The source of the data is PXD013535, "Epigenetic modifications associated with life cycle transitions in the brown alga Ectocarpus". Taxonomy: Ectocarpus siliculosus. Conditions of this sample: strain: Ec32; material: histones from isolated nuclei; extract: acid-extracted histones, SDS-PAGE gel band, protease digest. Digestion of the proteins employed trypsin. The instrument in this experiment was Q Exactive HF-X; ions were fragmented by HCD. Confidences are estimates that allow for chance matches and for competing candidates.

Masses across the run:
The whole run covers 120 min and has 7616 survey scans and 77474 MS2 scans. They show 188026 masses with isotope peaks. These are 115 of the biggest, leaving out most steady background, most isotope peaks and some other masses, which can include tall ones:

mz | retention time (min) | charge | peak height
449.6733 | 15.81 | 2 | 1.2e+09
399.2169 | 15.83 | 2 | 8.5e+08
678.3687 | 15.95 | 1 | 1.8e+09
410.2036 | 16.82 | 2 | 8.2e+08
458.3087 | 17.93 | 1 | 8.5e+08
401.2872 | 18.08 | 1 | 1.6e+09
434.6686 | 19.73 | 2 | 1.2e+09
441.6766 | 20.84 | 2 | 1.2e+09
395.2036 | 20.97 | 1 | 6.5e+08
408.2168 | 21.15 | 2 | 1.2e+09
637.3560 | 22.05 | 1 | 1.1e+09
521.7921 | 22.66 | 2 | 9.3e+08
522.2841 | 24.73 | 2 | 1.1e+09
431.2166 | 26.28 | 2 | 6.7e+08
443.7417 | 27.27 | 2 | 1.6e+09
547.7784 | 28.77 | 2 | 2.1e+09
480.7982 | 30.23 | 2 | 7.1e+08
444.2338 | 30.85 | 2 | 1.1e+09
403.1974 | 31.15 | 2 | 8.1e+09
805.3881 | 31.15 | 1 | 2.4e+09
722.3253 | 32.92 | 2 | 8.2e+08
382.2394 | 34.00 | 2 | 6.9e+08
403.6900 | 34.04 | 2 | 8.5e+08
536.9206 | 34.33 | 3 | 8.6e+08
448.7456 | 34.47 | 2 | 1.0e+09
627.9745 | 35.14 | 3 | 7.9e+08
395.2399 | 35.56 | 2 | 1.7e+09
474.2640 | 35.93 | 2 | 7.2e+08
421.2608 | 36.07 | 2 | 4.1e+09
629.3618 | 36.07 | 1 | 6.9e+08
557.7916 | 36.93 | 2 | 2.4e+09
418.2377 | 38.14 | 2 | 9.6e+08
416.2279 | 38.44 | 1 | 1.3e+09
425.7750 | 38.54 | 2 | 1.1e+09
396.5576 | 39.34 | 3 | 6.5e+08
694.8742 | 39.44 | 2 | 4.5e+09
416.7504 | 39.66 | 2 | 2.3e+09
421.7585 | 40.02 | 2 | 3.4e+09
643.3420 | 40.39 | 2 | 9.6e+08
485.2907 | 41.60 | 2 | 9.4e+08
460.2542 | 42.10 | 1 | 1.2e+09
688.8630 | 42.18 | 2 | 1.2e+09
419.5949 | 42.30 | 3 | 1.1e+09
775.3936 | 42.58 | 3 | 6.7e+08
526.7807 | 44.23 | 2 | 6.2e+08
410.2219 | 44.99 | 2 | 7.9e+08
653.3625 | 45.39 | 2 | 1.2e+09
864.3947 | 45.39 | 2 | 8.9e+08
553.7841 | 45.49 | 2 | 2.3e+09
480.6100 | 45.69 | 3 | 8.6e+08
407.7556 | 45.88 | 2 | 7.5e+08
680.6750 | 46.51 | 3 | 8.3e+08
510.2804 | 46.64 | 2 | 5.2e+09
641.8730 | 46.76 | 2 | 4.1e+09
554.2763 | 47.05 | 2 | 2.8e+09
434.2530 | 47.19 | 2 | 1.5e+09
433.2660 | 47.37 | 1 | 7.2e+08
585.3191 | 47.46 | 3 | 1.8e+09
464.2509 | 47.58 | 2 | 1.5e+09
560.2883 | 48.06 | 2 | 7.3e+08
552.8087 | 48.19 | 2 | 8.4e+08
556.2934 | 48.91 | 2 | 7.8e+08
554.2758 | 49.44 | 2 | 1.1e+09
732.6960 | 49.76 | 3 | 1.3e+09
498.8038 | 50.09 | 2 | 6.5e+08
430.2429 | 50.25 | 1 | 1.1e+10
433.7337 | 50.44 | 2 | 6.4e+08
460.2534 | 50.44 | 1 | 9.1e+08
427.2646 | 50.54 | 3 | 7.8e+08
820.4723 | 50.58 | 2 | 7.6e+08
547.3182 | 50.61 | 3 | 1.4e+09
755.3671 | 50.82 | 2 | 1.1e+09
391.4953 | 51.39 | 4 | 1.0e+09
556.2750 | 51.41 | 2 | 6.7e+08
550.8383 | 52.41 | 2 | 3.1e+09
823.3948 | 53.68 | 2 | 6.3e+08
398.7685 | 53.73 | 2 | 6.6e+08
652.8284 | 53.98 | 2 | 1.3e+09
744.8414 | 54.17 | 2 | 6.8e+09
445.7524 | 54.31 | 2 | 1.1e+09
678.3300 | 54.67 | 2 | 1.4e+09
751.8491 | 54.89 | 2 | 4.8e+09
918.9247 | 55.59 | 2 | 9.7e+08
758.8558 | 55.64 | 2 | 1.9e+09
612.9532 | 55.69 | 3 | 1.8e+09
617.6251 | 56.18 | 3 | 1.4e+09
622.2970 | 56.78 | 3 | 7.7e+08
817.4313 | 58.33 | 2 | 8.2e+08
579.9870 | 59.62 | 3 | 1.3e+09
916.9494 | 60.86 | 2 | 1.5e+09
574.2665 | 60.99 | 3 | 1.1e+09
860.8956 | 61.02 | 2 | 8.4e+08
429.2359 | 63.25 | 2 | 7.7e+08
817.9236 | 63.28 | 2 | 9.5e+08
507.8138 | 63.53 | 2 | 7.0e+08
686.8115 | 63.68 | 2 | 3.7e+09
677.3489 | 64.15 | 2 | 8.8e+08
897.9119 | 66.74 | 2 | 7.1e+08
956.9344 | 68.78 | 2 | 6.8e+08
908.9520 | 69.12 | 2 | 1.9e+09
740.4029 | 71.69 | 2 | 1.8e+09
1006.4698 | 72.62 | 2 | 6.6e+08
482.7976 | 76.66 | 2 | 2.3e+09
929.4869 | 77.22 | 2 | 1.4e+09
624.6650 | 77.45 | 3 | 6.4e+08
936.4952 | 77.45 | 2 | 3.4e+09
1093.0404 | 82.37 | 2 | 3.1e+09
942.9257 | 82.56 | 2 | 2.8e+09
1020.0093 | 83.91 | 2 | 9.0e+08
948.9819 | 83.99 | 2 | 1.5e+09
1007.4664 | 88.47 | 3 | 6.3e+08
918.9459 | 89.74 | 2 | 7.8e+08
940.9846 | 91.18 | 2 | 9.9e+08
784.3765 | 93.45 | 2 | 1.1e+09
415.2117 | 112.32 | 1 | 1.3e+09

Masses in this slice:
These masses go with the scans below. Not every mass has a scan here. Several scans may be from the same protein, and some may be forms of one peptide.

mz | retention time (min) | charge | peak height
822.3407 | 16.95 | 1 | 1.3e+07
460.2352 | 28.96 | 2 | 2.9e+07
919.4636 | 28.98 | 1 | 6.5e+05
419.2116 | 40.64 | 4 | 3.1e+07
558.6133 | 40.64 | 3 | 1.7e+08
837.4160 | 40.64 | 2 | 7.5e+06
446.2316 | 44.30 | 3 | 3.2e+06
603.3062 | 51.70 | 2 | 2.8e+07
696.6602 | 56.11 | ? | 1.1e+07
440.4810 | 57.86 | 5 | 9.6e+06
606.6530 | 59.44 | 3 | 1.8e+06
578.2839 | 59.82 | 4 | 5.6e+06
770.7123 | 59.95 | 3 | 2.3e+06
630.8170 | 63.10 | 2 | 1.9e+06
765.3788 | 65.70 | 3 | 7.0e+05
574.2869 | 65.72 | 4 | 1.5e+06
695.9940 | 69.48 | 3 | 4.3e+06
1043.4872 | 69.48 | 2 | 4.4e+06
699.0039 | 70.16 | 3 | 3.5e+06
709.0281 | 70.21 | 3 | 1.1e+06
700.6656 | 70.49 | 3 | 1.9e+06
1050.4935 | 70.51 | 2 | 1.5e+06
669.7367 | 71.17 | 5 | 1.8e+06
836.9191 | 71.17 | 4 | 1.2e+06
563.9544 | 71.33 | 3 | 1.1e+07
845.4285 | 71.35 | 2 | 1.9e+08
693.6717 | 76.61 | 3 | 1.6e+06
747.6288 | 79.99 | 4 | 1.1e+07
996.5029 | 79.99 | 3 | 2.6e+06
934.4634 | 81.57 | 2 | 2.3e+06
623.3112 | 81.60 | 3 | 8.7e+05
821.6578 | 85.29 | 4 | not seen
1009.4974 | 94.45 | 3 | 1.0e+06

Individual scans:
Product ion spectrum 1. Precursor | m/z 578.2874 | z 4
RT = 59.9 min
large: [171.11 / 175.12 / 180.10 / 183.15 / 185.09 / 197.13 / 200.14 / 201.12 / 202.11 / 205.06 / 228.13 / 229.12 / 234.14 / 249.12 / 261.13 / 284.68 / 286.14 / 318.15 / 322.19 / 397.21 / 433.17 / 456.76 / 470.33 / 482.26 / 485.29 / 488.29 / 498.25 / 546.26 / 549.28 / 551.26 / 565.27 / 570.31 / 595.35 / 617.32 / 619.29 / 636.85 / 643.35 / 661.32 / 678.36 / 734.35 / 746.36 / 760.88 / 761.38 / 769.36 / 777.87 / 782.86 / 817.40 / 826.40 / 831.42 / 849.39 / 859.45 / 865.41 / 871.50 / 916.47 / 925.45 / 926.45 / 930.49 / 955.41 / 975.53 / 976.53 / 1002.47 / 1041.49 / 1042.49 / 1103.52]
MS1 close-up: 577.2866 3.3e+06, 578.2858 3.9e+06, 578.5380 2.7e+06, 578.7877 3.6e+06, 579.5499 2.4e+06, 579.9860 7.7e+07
Interpretation: IM[Oxidation]GLDLPSGGHLTHGFYTYSK
How sure: almost certain, 99%
From: Serine hydroxymethyltransferase (SHMT2, D8LFD6)
Fragment ions:
197.13 → b2-CH4SO
234.14 → y2
261.13 → b2
286.14 → internal GLD
318.15 → b3
397.21 → y3
498.25 → y4
546.26 → b5
549.28 → internal PSGGHL
595.35 → b6-CH4SO
661.32 → y5
734.35 → y13 2+
769.36 → y14-NH3 2+
777.87 → y14 2+
817.40 → y15-H2O 2+
826.40 → y15 2+
865.41 → y7
1002.47 → y8
1103.52 → y9

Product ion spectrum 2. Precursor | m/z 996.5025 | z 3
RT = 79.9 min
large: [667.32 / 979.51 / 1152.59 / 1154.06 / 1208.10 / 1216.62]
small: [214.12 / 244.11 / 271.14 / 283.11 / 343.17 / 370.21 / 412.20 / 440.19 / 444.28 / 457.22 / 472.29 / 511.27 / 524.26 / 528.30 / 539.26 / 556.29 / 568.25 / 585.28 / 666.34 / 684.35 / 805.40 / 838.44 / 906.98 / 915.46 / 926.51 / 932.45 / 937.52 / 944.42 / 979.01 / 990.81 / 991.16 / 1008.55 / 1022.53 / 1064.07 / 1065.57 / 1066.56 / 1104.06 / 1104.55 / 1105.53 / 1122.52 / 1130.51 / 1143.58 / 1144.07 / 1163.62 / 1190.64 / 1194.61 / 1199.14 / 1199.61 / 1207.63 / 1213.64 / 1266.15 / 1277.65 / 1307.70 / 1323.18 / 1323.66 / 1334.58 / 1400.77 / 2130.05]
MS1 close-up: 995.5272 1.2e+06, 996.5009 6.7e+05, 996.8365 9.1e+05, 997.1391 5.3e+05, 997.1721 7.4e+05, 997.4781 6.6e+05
Interpretation: WGVNVQPYSGSPANFAAYTALLRPHDR
How sure: highly likely, 90%
From: Serine hydroxymethyltransferase (SHMT2, D8LFD6)
Fragment ions:
214.12 → internal VN
244.11 → b2
271.14 → internal GVN
343.17 → b3
370.21 → internal GVNV
440.19 → b4-NH3
457.22 → b4
524.26 → y4
528.30 → a5
539.26 → b5-NH3
556.29 → b5
666.34 → b6-H2O
667.32 → b6-NH3
684.35 → b6
906.98 → y16 2+
979.01 → y18 2+
979.51 → y18 2+ isotope
990.81 → precursor-NH3 3+
1022.53 → y19 2+
1104.06 → y20 2+
1104.55 → y20 2+ isotope
1143.58 → y21-H2O 2+
1144.07 → y21-NH3 2+
1152.59 → y21 2+
1207.63 → y22-H2O 2+
1208.10 → y22-NH3 2+
1216.62 → y22 2+
1266.15 → y23 2+
1323.18 → y24 2+

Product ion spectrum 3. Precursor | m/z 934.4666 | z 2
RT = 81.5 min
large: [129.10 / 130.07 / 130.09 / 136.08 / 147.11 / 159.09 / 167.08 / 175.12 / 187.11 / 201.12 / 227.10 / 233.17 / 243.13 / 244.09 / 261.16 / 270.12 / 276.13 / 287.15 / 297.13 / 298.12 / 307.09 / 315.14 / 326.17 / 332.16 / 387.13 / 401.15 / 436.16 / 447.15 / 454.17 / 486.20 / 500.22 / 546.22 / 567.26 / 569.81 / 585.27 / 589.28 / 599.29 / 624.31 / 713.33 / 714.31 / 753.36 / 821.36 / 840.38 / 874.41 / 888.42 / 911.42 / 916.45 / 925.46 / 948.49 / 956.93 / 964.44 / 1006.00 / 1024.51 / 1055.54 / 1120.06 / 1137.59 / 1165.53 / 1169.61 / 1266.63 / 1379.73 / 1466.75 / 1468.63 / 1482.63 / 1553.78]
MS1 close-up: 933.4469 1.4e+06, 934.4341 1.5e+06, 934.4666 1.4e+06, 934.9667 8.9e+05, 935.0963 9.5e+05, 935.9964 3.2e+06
Interpretation: QWSSLELIASENFTSR
How sure: almost certain, 99%
From: Serine hydroxymethyltransferase (SHMT2, D8LFD6)
Fragment ions:
159.09 → W immonium
175.12 → y1
201.12 → internal SL
243.13 → internal LE
244.09 → internal EN
287.15 → a2
297.13 → b2-H2O
298.12 → b2-NH3
315.14 → b2
585.27 → b5-NH3
624.31 → y5
713.33 → b6-H2O
714.31 → b6-NH3
753.36 → y6
840.38 → y7
911.42 → y8
925.46 → precursor-H2O 2+
1024.51 → y9
1137.59 → y10
1266.63 → y11
1379.73 → y12
1466.75 → y13
1553.78 → y14

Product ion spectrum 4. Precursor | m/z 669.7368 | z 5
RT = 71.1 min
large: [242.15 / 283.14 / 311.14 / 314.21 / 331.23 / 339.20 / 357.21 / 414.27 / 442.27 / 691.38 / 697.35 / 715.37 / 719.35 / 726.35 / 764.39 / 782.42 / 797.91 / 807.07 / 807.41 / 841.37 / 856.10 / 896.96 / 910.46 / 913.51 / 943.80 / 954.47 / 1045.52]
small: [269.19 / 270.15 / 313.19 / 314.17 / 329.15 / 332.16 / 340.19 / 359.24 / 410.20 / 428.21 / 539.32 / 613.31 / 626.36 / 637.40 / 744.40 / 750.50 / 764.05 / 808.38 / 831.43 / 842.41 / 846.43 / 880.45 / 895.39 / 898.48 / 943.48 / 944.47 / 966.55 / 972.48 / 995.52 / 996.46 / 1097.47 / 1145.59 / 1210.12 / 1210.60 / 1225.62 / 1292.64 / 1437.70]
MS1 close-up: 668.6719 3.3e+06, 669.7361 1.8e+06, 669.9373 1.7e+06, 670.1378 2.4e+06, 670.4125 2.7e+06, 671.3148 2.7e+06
Interpretation: AVSATSVYFESLPYRVHPDTGLIDHDDLAR
How sure: highly likely, 90%
From: Serine hydroxymethyltransferase (SHMT2, D8LFD6)
Fragment ions:
359.24 → y3
613.31 → y11 2+
697.35 → y18 3+
719.35 → y13 2+
726.35 → y6
764.05 → y20 3+
764.39 → y20 3+ isotope
807.07 → y21 3+
807.41 → y21 3+ isotope
841.37 → y7
856.10 → y22 3+
910.46 → y23 3+
943.48 → y24 3+
954.47 → y8
972.48 → y25 3+
1045.52 → y18 2+
1145.59 → y20 2+
1210.12 → y21 2+
1225.62 → y11
1437.70 → y13

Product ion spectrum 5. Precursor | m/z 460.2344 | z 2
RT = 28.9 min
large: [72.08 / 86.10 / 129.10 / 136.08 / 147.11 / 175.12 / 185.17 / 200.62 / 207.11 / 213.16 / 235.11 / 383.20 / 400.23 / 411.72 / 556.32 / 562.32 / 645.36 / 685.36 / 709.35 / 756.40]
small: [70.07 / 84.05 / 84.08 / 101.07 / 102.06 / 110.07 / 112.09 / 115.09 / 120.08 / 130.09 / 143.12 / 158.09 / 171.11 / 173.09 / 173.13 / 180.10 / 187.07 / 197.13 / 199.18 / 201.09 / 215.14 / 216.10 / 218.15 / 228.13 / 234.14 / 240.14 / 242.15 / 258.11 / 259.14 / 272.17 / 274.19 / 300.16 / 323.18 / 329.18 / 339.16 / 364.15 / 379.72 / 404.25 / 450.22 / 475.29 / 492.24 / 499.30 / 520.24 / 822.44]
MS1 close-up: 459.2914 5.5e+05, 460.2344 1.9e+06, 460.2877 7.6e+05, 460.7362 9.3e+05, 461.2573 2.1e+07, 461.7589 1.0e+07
Interpretation: YAEGVPGAR
How sure: almost certain, 99%
From: Serine hydroxymethyltransferase (SHMT2, D8LFD6)
Fragment ions:
70.07 → P immonium
72.08 → V immonium
84.05 → E-H2O immonium
102.06 → E immonium
112.09 → R-NH3 immonium
136.08 → Y immonium
158.09 → y1-NH3
173.09 → internal AE-CO
175.12 → y1
187.07 → internal EG
197.13 → internal VP
200.62 → y4 2+
201.09 → internal AE
207.11 → a2
235.11 → b2
258.11 → internal AEG
364.15 → b3
383.20 → y4-NH3
400.23 → y4
492.24 → a5
499.30 → y5
520.24 → b5
556.32 → y6
685.36 → y7
756.40 → y8

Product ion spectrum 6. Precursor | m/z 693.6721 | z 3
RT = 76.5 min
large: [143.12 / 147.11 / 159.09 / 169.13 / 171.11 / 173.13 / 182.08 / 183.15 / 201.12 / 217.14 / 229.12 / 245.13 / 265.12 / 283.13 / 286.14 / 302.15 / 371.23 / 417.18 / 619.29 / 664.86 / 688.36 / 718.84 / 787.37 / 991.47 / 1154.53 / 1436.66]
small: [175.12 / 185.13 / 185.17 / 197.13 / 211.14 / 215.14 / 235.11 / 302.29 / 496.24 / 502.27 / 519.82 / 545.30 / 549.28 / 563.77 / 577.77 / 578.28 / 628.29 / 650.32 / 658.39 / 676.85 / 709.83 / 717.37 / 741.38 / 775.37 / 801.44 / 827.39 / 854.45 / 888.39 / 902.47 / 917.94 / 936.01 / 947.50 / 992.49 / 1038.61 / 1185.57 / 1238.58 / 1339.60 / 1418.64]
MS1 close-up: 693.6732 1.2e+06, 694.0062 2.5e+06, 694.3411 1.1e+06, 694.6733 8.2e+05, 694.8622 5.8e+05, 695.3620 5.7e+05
Interpretation: IMGLDLPSGGHLTHGFYTY
How sure: highly likely, 90%
From: Serine hydroxymethyltransferase (SHMT2, D8LFD6)
Fragment ions:
182.08 → y1
217.14 → a2
245.13 → b2
265.12 → y2-H2O
283.13 → y2
286.14 → internal GLD
302.15 → b3
417.18 → internal MGLD
549.28 → internal PSGGHL
709.83 → y13-H2O 2+
718.84 → y13 2+
775.37 → y14 2+
888.39 → y7
917.94 → y17 2+
1339.60 → y12
1418.64 → y13-H2O
1436.66 → y13

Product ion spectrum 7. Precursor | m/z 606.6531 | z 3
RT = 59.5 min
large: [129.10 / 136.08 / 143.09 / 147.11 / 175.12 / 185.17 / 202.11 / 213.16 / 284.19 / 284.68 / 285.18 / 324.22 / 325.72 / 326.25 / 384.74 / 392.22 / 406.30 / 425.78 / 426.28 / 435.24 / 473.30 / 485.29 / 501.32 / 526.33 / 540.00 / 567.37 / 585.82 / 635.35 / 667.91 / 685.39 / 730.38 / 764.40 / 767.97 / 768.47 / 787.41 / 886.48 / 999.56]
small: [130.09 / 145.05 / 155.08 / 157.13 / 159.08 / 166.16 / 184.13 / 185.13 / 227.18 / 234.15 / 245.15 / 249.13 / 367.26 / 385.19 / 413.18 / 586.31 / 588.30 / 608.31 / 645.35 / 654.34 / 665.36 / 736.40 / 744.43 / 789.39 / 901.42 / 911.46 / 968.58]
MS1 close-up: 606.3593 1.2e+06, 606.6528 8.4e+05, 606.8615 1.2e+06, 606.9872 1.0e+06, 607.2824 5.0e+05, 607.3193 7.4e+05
Interpretation: KAVSATSVYFESLPYR
How sure: highly likely, 90%
From: Serine hydroxymethyltransferase (SHMT2, D8LFD6)
Fragment ions:
136.08 → Y immonium
175.12 → y1
435.24 → y3
635.35 → y5
645.35 → b7
744.43 → b8
764.40 → y6
911.46 → y7
Further peaks fit a co-eluting peptide: VLIVGGGDGGVLR/2 at m/z 606.36, with b2 213.16, b3 326.25, y5 501.32, y8 730.38, y9 787.41, y10 886.48, y11 999.56

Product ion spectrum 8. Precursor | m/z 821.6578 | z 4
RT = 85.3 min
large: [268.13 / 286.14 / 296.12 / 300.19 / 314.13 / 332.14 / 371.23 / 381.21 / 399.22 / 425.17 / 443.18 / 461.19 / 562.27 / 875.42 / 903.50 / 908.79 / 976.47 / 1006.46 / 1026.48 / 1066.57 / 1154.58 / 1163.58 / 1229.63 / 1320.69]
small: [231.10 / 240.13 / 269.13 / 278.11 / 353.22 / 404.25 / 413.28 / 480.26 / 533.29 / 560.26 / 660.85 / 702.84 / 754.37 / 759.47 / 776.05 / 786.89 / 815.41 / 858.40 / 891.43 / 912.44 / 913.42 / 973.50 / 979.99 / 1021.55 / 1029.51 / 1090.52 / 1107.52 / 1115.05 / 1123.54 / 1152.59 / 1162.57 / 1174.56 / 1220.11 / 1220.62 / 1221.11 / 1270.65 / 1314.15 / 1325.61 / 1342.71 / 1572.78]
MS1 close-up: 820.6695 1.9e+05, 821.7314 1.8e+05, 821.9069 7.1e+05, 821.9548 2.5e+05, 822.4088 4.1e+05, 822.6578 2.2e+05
Interpretation: [Acetyl]-STTEVPSTLPGNVSLADHDPAMFDLIEKEK
How sure: almost certain, 99%
From: Serine hydroxymethyltransferase (SHMT2, D8LFD6)
Fragment ions:
231.10 → b2
268.13 → internal PST-H2O
286.14 → internal PST
300.19 → internal VSL
314.13 → b3-H2O
332.14 → b3
371.23 → y6-H2O 2+
399.22 → internal PSTL
404.25 → y3
443.18 → b4-H2O
461.19 → b4
533.29 → y4
560.26 → b5
660.85 → y11 2+
759.47 → y6
776.05 → y21 3+
786.89 → y13 2+
908.79 → y25 3+
979.99 → y17 2+
1021.55 → y8
1029.51 → y18 2+
1115.05 → y20 2+
1152.59 → y9
1154.58 → y21-H2O 2+
1163.58 → y21 2+
1220.11 → y22 2+
1220.62 → y22 2+ isotope
1270.65 → y23 2+
1314.15 → y24 2+
1320.69 → y11
1572.78 → y13

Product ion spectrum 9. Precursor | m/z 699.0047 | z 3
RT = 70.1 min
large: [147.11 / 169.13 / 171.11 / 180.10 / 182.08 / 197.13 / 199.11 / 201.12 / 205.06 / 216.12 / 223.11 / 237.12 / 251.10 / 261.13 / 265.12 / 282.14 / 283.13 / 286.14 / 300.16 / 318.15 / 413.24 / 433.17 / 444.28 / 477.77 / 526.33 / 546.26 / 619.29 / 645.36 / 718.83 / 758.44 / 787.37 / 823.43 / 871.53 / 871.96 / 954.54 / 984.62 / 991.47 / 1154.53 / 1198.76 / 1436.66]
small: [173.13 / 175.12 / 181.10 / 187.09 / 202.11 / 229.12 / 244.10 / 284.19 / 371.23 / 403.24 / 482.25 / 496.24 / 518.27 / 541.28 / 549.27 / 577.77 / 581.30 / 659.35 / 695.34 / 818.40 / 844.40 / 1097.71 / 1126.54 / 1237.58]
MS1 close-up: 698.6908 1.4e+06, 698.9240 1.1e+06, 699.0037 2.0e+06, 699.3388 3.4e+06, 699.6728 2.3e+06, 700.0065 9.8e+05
Relative to scan 6, this peptide measures about 16.00 Da heavier. The peaks in common include scan 6's y1, y2, y13 and y13 2+. Shifted by that mass: that scan's b2 to 261.13, b3 to 318.15.
Interpretation: IM[Oxidation]GLDLPSGGHLTHGFYTY
How sure: highly likely, 90%
From: Serine hydroxymethyltransferase (SHMT2, D8LFD6)
Fragment ions:
182.08 → y1
197.13 → b2-CH4SO
261.13 → b2
265.12 → y2-H2O
283.13 → y2
286.14 → internal GLD
318.15 → b3
433.17 → internal M[Oxidation]GLD
518.27 → a5
546.26 → b5
549.27 → internal PSGGHL
659.35 → b6
718.83 → y13 2+
991.47 → y18 2+
1436.66 → y13

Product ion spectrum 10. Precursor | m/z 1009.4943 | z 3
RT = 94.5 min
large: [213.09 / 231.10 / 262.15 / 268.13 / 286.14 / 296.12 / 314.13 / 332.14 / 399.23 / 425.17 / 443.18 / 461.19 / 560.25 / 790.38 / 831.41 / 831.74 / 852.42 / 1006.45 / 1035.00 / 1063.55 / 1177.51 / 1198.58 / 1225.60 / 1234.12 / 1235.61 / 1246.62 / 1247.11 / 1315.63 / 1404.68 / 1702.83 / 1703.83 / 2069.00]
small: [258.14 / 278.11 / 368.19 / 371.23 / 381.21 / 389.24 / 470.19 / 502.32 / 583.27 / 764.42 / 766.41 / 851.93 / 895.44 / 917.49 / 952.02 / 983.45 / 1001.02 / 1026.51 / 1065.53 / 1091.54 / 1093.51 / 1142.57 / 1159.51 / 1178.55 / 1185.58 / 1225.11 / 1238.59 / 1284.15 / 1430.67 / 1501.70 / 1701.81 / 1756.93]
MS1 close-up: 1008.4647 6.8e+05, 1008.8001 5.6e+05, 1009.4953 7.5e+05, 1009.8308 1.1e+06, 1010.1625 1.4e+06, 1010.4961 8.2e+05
Compared with scan 8, the neutral mass is about 257.14 Da lighter. The peaks in common include that scan's b2, b3, b4 and b5. Shifted by that mass, divided by the ion's charge: that scan's y6 to 502.32 (y4 here), y8 to 764.42 (y6 here), y11 to 1063.55 (y9 here), y13 to 1315.63 (y11 here), y21 2+ to 1035.00 (y19 2+ here).
Interpretation: [Acetyl]-STTEVPSTLPGNVSLADHDPAMFDLIEK
How sure: almost certain, 99%
From: Serine hydroxymethyltransferase (SHMT2, D8LFD6)
Fragment ions:
213.09 → b2-H2O
231.10 → b2
258.14 → y2-H2O
268.13 → internal PST-H2O
286.14 → internal PST
314.13 → b3-H2O
332.14 → b3
368.19 → internal PGNV
371.23 → y3-H2O
389.24 → y3
399.23 → internal PSTL
443.18 → b4-H2O
461.19 → b4
502.32 → y4
560.25 → b5
764.42 → y6
1035.00 → y19 2+
1063.55 → y9
1091.54 → y20 2+
1185.58 → y22 2+
1225.11 → y23-H2O 2+
1225.60 → y23-NH3 2+
1234.12 → y23 2+
1315.63 → y11
1430.67 → y12
1501.70 → y13
1701.81 → y15
1702.83 → y15 isotope
1703.83 → y15 2nd isotope
2069.00 → y19

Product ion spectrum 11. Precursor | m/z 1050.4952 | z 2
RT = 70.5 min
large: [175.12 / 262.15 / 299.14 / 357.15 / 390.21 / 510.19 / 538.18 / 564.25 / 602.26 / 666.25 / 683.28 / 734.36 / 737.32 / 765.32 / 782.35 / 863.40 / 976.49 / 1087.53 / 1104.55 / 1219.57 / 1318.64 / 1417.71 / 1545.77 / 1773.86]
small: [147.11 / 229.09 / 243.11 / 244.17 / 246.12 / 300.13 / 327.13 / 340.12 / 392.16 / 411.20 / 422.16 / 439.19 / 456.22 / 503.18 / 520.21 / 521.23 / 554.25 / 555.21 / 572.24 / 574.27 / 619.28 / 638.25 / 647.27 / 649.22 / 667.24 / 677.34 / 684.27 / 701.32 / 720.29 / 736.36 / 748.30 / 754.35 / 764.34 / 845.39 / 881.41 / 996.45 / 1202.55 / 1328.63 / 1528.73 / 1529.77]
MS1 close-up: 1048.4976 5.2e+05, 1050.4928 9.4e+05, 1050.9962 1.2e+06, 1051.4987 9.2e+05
Interpretation: YYGGNQVVDQIEGLC[Propionamide]QSR
How sure: highly likely, 90%
From: Serine hydroxymethyltransferase (SHMT2, D8LFD6)
Fragment ions:
175.12 → y1
229.09 → internal GGN
243.11 → internal NQ
262.15 → y2
299.14 → a2
327.13 → b2
357.15 → internal GGNQ
390.21 → y3
392.16 → internal YGGN
564.25 → y4
666.25 → b6-NH3
677.34 → y5
683.28 → b6
734.36 → y6
754.35 → a7
764.34 → b7-H2O
765.32 → b7-NH3
782.35 → b7
845.39 → y7-H2O
863.40 → y7
881.41 → b8
976.49 → y8
996.45 → b9
1087.53 → y9-NH3
1104.55 → y9
1202.55 → y10-NH3
1219.57 → y10
1318.64 → y11
1417.71 → y12
1528.73 → y13-NH3
1545.77 → y13
1773.86 → y16

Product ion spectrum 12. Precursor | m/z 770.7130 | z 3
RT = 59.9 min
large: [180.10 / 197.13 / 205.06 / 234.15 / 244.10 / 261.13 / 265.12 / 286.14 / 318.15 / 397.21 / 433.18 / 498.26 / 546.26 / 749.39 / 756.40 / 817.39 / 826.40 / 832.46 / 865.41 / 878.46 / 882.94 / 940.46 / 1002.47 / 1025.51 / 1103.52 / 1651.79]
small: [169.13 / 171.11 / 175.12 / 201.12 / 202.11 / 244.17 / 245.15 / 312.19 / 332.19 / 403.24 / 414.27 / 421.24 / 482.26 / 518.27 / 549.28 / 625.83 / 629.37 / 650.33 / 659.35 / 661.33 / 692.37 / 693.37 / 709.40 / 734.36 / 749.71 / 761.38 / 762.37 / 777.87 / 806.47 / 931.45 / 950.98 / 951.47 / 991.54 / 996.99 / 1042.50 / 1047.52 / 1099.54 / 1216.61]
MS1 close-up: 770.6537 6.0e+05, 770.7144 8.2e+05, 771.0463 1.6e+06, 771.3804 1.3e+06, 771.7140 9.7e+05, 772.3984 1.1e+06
The same neutral mass as scan 1, in a different charge state and at about the same time. Recurring here: that scan's y4, y5, y7, y8, y9, y13 2+, y14 2+ and y15 2+.
Interpretation: IM[Oxidation]GLDLPSGGHLTHGFYTYSK
How sure: almost certain, 99%
From: Serine hydroxymethyltransferase (SHMT2, D8LFD6)
Fragment ions:
171.11 → internal GL
197.13 → b2-CH4SO
205.06 → internal M[Oxidation]G
234.15 → y2
261.13 → b2
265.12 → internal YT
286.14 → internal GLD
318.15 → b3
397.21 → y3
433.18 → internal M[Oxidation]GLD
482.26 → b5-CH4SO
498.26 → y4
518.27 → a5
546.26 → b5
549.28 → internal PSGGHL
659.35 → b6
661.33 → y5
734.36 → y13 2+
749.39 → precursor-CH4SO 3+
756.40 → b7
777.87 → y14 2+
817.39 → y15-H2O 2+
826.40 → y15 2+
865.41 → y7
882.94 → y16 2+
931.45 → y17-H2O 2+
940.46 → y17 2+
996.99 → y18 2+
1002.47 → y8
1025.51 → y19 2+
1103.52 → y9
1216.61 → y10
1651.79 → y15

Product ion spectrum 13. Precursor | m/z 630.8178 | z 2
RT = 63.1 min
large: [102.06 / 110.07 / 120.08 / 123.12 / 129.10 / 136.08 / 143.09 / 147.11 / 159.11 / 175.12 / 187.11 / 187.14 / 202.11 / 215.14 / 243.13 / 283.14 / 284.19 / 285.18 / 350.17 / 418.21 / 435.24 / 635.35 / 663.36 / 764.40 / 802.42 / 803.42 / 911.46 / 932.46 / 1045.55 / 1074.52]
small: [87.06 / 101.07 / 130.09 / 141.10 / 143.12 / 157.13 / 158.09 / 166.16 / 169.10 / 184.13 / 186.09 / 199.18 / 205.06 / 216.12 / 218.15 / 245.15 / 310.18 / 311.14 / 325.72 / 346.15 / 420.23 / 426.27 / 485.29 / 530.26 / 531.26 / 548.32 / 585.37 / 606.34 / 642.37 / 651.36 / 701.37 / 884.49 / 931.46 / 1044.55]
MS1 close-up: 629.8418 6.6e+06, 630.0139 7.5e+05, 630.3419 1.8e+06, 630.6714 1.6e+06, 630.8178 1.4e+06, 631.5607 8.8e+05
Compared with scan 7, the neutral mass is about 557.32 Da lighter. Recurring here: scan 7's y1, y3, y5, y6 and y7.
Interpretation: SVYFESLPYR
How sure: almost certain, 99%
From: Serine hydroxymethyltransferase (SHMT2, D8LFD6)
Fragment ions:
102.06 → E immonium
120.08 → F immonium
136.08 → Y immonium
158.09 → y1-NH3
159.11 → a2
169.10 → b2-H2O
175.12 → y1
187.11 → b2
350.17 → b3
418.21 → y3-NH3
435.24 → y3
548.32 → y4
635.35 → y5
764.40 → y6
911.46 → y7
1074.52 → y8

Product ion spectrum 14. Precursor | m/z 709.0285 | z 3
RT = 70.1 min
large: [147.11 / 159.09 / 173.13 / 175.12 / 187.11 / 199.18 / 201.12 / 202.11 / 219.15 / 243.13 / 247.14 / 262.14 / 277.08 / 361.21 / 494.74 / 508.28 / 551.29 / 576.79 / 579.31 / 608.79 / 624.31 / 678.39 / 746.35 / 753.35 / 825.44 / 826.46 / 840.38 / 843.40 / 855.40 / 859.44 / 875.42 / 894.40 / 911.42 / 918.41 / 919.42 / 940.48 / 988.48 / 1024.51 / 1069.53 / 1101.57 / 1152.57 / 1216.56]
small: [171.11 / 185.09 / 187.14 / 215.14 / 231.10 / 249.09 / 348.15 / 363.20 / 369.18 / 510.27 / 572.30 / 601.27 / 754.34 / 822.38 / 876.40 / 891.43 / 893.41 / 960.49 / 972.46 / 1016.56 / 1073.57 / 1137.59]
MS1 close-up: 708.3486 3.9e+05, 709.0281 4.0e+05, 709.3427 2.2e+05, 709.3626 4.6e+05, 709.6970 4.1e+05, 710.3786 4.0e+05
Against scan 3, the neutral mass is about 257.15 Da heavier. Recurring here: that scan's y1, y5, y6, y7, y8, y9 and y10. Shifted by that mass: that scan's b2 to 572.30 (b4 here).
Interpretation: TRQWSSLELIASENFTSR
How sure: almost certain, 99%
From: Serine hydroxymethyltransferase (SHMT2, D8LFD6)
Fragment ions:
159.09 → W immonium
175.12 → y1
215.14 → internal LE-CO
243.13 → internal LE
363.20 → y3
369.18 → b3-NH3
494.74 → b8 2+
510.27 → y4
551.29 → b9 2+
572.30 → b4
624.31 → y5
746.35 → b6
753.35 → y6
822.38 → y7-H2O
840.38 → y7
859.44 → b7
893.41 → y8-H2O
894.40 → y8-NH3
911.42 → y8
960.49 → a8
988.48 → b8
1024.51 → y9
1073.57 → a9
1101.57 → b9
1137.59 → y10
Further peaks fit a co-eluting peptide: TVM[Oxidation]ENFVAFVDK/2 at m/z 708.35, with y1 147.11, b2 201.12, y2 262.14, y3 361.21, y4 508.28, y5 579.31, y6 678.39

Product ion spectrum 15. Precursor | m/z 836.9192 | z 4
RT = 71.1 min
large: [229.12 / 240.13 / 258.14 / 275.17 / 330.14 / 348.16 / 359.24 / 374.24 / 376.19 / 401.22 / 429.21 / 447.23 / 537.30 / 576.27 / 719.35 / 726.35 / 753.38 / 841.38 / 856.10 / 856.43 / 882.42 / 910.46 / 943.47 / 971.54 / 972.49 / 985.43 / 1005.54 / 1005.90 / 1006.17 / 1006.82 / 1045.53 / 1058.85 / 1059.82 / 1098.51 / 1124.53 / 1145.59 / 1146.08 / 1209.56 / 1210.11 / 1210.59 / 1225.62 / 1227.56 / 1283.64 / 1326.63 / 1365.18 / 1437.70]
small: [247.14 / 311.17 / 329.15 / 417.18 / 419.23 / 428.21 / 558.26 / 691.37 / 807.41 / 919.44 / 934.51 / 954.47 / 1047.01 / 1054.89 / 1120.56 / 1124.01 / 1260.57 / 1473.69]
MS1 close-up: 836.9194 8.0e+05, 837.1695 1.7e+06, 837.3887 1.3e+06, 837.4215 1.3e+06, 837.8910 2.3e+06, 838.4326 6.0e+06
Same neutral mass as scan 4, in a different charge state and at about the same time. Recurring here: that scan's y13 2+, y18 2+, y20 2+, y21 2+, y22 3+, y23 3+, y24 3+ and y25 3+.
Interpretation: AVSATSVYFESLPYRVHPDTGLIDHDDLAR
How sure: almost certain, 99%
From: Serine hydroxymethyltransferase (SHMT2, D8LFD6)
Fragment ions:
240.13 → b3-H2O
258.14 → b3
311.17 → b4-H2O
359.24 → y3
719.35 → y13 2+
726.35 → y6
841.38 → y7
856.10 → y22 3+
856.43 → y22 3+ isotope
910.46 → y23 3+
943.47 → y24 3+
954.47 → y8
972.49 → y25 3+
1006.17 → y26 3+
1045.53 → y18 2+
1058.85 → y28 3+
1124.53 → b11-H2O
1145.59 → y20 2+
1210.11 → y21 2+
1225.62 → y11
1283.64 → y22 2+
1365.18 → y23 2+
1437.70 → y13

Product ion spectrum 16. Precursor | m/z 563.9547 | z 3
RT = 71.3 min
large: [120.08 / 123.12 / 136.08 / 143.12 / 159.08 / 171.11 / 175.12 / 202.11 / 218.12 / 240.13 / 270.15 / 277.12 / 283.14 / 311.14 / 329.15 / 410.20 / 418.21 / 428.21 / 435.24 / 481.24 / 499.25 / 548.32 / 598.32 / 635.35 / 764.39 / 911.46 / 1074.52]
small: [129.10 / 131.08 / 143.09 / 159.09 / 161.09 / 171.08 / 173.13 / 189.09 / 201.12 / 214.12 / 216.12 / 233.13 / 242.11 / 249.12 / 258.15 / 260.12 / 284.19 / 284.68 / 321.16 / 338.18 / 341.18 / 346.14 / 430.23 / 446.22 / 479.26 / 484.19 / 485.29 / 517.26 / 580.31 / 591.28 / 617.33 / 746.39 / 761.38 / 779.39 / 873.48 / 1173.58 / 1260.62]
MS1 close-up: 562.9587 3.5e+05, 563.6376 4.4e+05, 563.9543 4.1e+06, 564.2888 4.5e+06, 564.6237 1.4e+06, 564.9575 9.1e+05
Relative to scan 7, this peptide measures about 128.10 Da lighter. Shared peaks include that scan's y1, y3, y5, y6 and y7. Moved by the same mass: scan 7's b7 to 517.26 (b6 here).
Interpretation: AVSATSVYFESLPYR
How sure: almost certain, 99%
From: Serine hydroxymethyltransferase (SHMT2, D8LFD6)
Fragment ions:
120.08 → F immonium
131.08 → internal SA-CO
136.08 → Y immonium
143.12 → a2
159.08 → internal SA
161.09 → internal TS-CO
171.08 → internal TS-H2O
171.11 → b2
173.13 → internal SL-CO
175.12 → y1
189.09 → internal TS
201.12 → internal SL
218.12 → y3 2+
240.13 → b3-H2O
242.11 → internal SAT-H2O
249.12 → internal FE-CO
258.15 → b3
260.12 → internal SAT
277.12 → internal FE
321.16 → y2-NH3
338.18 → y2
418.21 → y3-NH3
430.23 → b5
435.24 → y3
499.25 → b6-H2O
517.26 → b6
548.32 → y4
598.32 → b7-H2O
635.35 → y5
746.39 → y6-H2O
761.38 → b8-H2O
764.39 → y6
779.39 → b8
911.46 → y7
1074.52 → y8
1173.58 → y9
1260.62 → y10

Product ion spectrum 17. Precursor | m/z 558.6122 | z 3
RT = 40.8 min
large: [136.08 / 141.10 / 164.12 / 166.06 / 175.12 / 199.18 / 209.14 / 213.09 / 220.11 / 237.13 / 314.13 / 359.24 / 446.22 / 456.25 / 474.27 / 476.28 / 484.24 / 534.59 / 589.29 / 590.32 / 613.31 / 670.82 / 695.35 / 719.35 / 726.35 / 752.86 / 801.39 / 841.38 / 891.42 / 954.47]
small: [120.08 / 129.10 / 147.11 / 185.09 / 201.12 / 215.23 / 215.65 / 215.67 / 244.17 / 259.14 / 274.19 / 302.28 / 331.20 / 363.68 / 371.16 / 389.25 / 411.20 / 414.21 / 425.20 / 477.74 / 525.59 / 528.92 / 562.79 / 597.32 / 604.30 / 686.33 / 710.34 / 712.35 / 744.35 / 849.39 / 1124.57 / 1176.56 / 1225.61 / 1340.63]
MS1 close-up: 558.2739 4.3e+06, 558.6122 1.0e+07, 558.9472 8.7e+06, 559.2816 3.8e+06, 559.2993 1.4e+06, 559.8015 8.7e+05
Relative to scan 4, this peptide measures about 1670.83 Da lighter. Recurring here: scan 4's y3, y6, y7, y8, y11, y11 2+ and y13 2+.
Interpretation: VHPDTGLIDHDDLAR
How sure: almost certain, 99%
From: Serine hydroxymethyltransferase (SHMT2, D8LFD6)
Fragment ions:
175.12 → y1
185.09 → internal PD-CO
209.14 → a2
213.09 → internal PD
237.13 → b2
314.13 → internal PDT
359.24 → y3
363.68 → y6 2+
371.16 → internal PDTG
474.27 → y4
477.74 → y8 2+
484.24 → internal PDTGL
525.59 → y14 3+
562.79 → y10 2+
589.29 → y5
597.32 → internal PDTGLI
604.30 → y11-H2O 2+
613.31 → y11 2+
670.82 → y12 2+
710.34 → y13-H2O 2+
719.35 → y13 2+
726.35 → y6
841.38 → y7
954.47 → y8
1124.57 → y10
1225.61 → y11
1340.63 → y12

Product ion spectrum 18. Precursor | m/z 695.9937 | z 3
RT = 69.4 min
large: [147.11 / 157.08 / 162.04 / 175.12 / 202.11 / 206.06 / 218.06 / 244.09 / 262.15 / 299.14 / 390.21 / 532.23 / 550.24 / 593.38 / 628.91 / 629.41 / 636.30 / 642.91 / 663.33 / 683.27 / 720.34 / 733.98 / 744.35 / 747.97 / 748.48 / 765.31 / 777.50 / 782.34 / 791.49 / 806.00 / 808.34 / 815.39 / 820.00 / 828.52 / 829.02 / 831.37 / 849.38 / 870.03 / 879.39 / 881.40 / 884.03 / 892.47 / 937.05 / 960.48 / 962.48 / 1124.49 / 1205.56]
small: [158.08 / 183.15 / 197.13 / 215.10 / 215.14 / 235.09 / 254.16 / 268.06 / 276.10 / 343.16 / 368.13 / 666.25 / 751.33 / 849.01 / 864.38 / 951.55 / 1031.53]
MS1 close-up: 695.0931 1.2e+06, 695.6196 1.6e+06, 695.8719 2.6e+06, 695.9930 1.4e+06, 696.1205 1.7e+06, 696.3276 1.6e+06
Against scan 11, the neutral mass is about 14.02 Da lighter. Recurring here: that scan's b6, b7, b8, y1, y2 and y3. Shifted by that mass: scan 11's y4 to 550.24, y5 to 663.33, y6 to 720.34, y7 to 849.38, y8 to 962.48.
Interpretation: YYGGNQVVDQIEGLC[Carbamidomethyl]QSR
How sure: almost certain, 99%
From: Serine hydroxymethyltransferase (SHMT2, D8LFD6)
Fragment ions:
175.12 → y1
262.15 → y2
299.14 → a2
343.16 → internal VDQ
390.21 → y3
532.23 → y4-H2O
550.24 → y4
663.33 → y5
666.25 → b6-NH3
683.27 → b6
720.34 → y6
765.31 → b7-NH3
782.34 → b7
831.37 → y7-H2O
849.38 → y7
864.38 → b8-NH3
881.40 → b8
962.48 → y8
1124.49 → b10
1205.56 → y10

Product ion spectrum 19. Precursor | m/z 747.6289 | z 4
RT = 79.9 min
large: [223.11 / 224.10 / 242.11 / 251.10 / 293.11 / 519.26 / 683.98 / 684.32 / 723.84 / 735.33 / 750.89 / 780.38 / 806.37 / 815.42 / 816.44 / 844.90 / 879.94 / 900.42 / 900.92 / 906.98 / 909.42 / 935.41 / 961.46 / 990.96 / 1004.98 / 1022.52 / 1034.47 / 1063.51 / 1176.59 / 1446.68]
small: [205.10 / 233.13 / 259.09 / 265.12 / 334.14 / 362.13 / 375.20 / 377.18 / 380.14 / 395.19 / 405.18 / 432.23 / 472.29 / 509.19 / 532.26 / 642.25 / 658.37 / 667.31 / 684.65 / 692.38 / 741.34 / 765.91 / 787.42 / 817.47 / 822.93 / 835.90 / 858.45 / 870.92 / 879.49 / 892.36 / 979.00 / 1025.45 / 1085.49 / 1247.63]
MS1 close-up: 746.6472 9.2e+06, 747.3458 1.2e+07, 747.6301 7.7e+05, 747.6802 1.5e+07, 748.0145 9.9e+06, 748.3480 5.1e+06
Same neutral mass as scan 2, in a different charge state and at about the same time. The peaks in common include that scan's y16 2+, y18 2+ and y19 2+.
Interpretation: WGVNVQPYSGSPANFAAYTALLRPHDR
How sure: highly likely, 90%
From: Serine hydroxymethyltransferase (SHMT2, D8LFD6)
Fragment ions:
667.31 → b6-NH3
692.38 → y12 2+
765.91 → y13 2+
822.93 → y14 2+
858.45 → y15 2+
906.98 → y16 2+
979.00 → y18 2+
1022.52 → y19 2+

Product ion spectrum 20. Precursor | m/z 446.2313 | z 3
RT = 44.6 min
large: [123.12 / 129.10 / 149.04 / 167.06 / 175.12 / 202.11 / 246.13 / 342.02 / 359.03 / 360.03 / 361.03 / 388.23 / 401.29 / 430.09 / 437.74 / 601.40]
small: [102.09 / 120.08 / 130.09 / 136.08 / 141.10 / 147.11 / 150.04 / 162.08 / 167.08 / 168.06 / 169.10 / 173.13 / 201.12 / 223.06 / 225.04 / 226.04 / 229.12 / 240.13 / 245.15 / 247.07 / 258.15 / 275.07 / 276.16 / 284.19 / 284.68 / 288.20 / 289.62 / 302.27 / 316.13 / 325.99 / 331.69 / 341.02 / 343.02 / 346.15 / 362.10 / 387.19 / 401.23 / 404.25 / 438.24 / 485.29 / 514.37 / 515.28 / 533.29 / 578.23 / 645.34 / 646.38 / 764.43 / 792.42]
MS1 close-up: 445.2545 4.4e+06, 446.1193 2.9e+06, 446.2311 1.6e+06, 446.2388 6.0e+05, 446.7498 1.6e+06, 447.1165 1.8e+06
Interpretation: PAM[Oxidation]FDLIEKEK
How sure: almost certain, 99%
From: Serine hydroxymethyltransferase (SHMT2, D8LFD6)
Fragment ions:
120.08 → F immonium
129.10 → y1-H2O
130.09 → y1-NH3
141.10 → a2
147.11 → y1
169.10 → b2
258.15 → y2-H2O
276.16 → y2
316.13 → b3
404.25 → y3
437.74 → y7 2+
515.28 → y4-H2O
533.29 → y4
578.23 → b5
646.38 → y5

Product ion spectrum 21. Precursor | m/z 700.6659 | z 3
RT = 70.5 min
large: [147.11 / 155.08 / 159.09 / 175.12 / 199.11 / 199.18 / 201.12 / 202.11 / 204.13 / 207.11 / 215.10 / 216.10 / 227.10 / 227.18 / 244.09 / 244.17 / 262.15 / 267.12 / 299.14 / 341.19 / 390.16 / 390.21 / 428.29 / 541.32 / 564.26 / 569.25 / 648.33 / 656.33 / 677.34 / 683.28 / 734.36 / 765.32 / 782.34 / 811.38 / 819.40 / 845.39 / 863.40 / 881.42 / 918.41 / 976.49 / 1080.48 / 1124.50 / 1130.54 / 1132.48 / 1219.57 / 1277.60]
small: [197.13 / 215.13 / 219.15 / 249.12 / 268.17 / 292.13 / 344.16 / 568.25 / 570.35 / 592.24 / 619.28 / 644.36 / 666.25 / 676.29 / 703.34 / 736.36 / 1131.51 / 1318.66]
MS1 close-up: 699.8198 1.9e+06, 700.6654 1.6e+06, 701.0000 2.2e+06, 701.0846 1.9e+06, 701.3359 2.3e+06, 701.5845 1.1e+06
The same neutral mass as scan 11, at another charge and at about the same time. Shared peaks include that scan's y3, y4, y5, y6, y7, y8, y10 and y11.
Interpretation: YYGGNQVVDQIEGLC[Propionamide]QSR
How sure: highly likely, 90%
From: Serine hydroxymethyltransferase (SHMT2, D8LFD6)
Fragment ions:
175.12 → y1
215.10 → internal VD
216.10 → internal QS
244.09 → internal DQ
262.15 → y2
299.14 → a2
390.21 → y3
564.26 → y4
666.25 → b6-NH3
677.34 → y5
683.28 → b6
734.36 → y6
765.32 → b7-NH3
782.34 → b7
845.39 → y7-H2O
863.40 → y7
881.42 → b8
976.49 → y8
1124.50 → b10
1219.57 → y10
1318.66 → y11

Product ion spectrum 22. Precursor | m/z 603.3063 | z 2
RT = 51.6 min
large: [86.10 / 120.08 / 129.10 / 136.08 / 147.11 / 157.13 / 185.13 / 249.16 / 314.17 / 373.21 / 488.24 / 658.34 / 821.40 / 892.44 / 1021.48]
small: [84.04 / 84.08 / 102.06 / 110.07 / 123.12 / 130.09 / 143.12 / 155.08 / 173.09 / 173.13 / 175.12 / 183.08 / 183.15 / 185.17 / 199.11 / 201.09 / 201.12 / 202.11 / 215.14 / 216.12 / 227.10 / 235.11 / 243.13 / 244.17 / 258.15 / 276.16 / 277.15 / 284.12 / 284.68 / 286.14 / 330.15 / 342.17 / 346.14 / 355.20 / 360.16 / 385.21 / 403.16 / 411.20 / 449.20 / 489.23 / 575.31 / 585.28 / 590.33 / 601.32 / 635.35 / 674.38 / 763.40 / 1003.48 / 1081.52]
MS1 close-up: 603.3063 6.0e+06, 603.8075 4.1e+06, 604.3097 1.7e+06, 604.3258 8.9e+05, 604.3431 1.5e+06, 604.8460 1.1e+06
Interpretation: ALEAYGLDPEK
How sure: almost certain, 99%
From: Serine hydroxymethyltransferase (SHMT2, D8LFD6)
Fragment ions:
84.04 → E-H2O immonium
84.08 → K-NH3 immonium
86.10 → L/I immonium
102.06 → E immonium
129.10 → y1-H2O
130.09 → y1-NH3
136.08 → Y immonium
147.11 → y1
157.13 → a2
173.09 → internal EA-CO
183.08 → internal EA-H2O
185.13 → b2
199.11 → internal PE-CO
201.09 → internal EA
215.14 → internal LE-CO
227.10 → internal PE
235.11 → internal AY
243.13 → internal LE
258.15 → y2-H2O
276.16 → y2
286.14 → internal GLD
314.17 → b3
355.20 → y3-H2O
373.21 → y3
385.21 → b4
411.20 → y7 2+
449.20 → internal YGLD
488.24 → y4
601.32 → y5
658.34 → y6
821.40 → y7
892.44 → y8
1003.48 → y9-H2O
1021.48 → y9

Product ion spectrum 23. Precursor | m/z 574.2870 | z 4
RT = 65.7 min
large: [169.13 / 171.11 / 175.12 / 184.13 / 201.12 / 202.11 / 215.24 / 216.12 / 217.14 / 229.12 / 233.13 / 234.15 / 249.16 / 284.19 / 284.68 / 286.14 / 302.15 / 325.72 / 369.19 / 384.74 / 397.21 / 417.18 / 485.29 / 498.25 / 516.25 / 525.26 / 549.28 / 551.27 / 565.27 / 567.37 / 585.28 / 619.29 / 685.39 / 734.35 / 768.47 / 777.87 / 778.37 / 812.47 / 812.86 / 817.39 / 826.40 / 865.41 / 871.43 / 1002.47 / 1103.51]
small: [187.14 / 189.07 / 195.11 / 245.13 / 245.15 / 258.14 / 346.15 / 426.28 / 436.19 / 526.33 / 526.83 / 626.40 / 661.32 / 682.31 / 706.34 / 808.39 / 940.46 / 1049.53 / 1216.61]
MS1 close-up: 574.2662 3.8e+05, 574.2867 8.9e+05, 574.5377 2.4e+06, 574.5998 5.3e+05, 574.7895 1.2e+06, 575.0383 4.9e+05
Relative to scan 12, this peptide measures about 16.00 Da lighter. Shared peaks include scan 12's y7, y8, y9, y10, y13 2+, y14 2+, y15 2+ and y17 2+. Moved by the same mass: scan 12's b2 to 245.13, b3 to 302.15.
Interpretation: IMGLDLPSGGHLTHGFYTYSK
How sure: almost certain, 99%
From: Serine hydroxymethyltransferase (SHMT2, D8LFD6)
Fragment ions:
217.14 → a2
234.15 → y2
245.13 → b2
286.14 → internal GLD
302.15 → b3
397.21 → y3
417.18 → internal MGLD
436.19 → internal PSGGH
498.25 → y4
549.28 → internal PSGGHL
551.27 → y15 3+
661.32 → y5
734.35 → y13 2+
777.87 → y14 2+
778.37 → y14 2+ isotope
808.39 → y6
817.39 → y15-H2O 2+
826.40 → y15 2+
865.41 → y7
940.46 → y17 2+
1002.47 → y8
1103.51 → y9
1216.61 → y10

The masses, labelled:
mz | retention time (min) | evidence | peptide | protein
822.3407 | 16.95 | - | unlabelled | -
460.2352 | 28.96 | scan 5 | YAEGVPGAR | SHMT2
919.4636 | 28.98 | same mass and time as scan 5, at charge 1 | YAEGVPGAR | SHMT2
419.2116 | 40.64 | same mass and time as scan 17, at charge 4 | VHPDTGLIDHDDLAR | SHMT2
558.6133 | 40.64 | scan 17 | VHPDTGLIDHDDLAR | SHMT2
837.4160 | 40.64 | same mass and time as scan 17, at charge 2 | VHPDTGLIDHDDLAR | SHMT2
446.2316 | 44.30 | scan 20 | PAM[Oxidation]FDLIEKEK | SHMT2
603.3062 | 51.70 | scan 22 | ALEAYGLDPEK | SHMT2
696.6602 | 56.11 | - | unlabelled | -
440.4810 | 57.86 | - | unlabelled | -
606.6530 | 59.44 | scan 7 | KAVSATSVYFESLPYR | SHMT2
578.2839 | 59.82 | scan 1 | IM[Oxidation]GLDLPSGGHLTHGFYTYSK | SHMT2
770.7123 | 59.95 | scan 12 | IM[Oxidation]GLDLPSGGHLTHGFYTYSK | SHMT2
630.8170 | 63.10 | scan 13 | SVYFESLPYR | SHMT2
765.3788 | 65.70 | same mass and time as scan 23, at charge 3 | IMGLDLPSGGHLTHGFYTYSK | SHMT2
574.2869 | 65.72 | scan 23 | IMGLDLPSGGHLTHGFYTYSK | SHMT2
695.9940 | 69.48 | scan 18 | YYGGNQVVDQIEGLC[Carbamidomethyl]QSR | SHMT2
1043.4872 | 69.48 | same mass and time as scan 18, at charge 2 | YYGGNQVVDQIEGLC[Carbamidomethyl]QSR | SHMT2
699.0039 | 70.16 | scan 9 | IM[Oxidation]GLDLPSGGHLTHGFYTY | SHMT2
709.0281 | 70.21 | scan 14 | TRQWSSLELIASENFTSR | SHMT2
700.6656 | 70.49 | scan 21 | YYGGNQVVDQIEGLC[Propionamide]QSR | SHMT2
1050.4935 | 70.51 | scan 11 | YYGGNQVVDQIEGLC[Propionamide]QSR | SHMT2
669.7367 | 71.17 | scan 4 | AVSATSVYFESLPYRVHPDTGLIDHDDLAR | SHMT2
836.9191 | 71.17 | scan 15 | AVSATSVYFESLPYRVHPDTGLIDHDDLAR | SHMT2
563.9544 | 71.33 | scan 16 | AVSATSVYFESLPYR | SHMT2
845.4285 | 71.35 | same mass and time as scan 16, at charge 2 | AVSATSVYFESLPYR | SHMT2
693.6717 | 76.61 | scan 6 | IMGLDLPSGGHLTHGFYTY | SHMT2
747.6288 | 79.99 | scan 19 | WGVNVQPYSGSPANFAAYTALLRPHDR | SHMT2
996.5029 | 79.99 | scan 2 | WGVNVQPYSGSPANFAAYTALLRPHDR | SHMT2
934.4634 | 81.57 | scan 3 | QWSSLELIASENFTSR | SHMT2
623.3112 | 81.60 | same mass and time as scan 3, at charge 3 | QWSSLELIASENFTSR | SHMT2
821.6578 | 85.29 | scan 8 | [Acetyl]-STTEVPSTLPGNVSLADHDPAMFDLIEKEK | SHMT2
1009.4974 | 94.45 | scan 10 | [Acetyl]-STTEVPSTLPGNVSLADHDPAMFDLIEK | SHMT2

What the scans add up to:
- Scans 1, 2, 3, 4, 5, 6, 7, 8, 9, 10, 11, 12, 13, 14, 15, 16, 17, 18, 19, 20, 21, 22 and 23: 16 peptides of Serine hydroxymethyltransferase (SHMT2, D8LFD6). These scans cover residues 2-49, 63-148 and 154-184 of its 471 residues.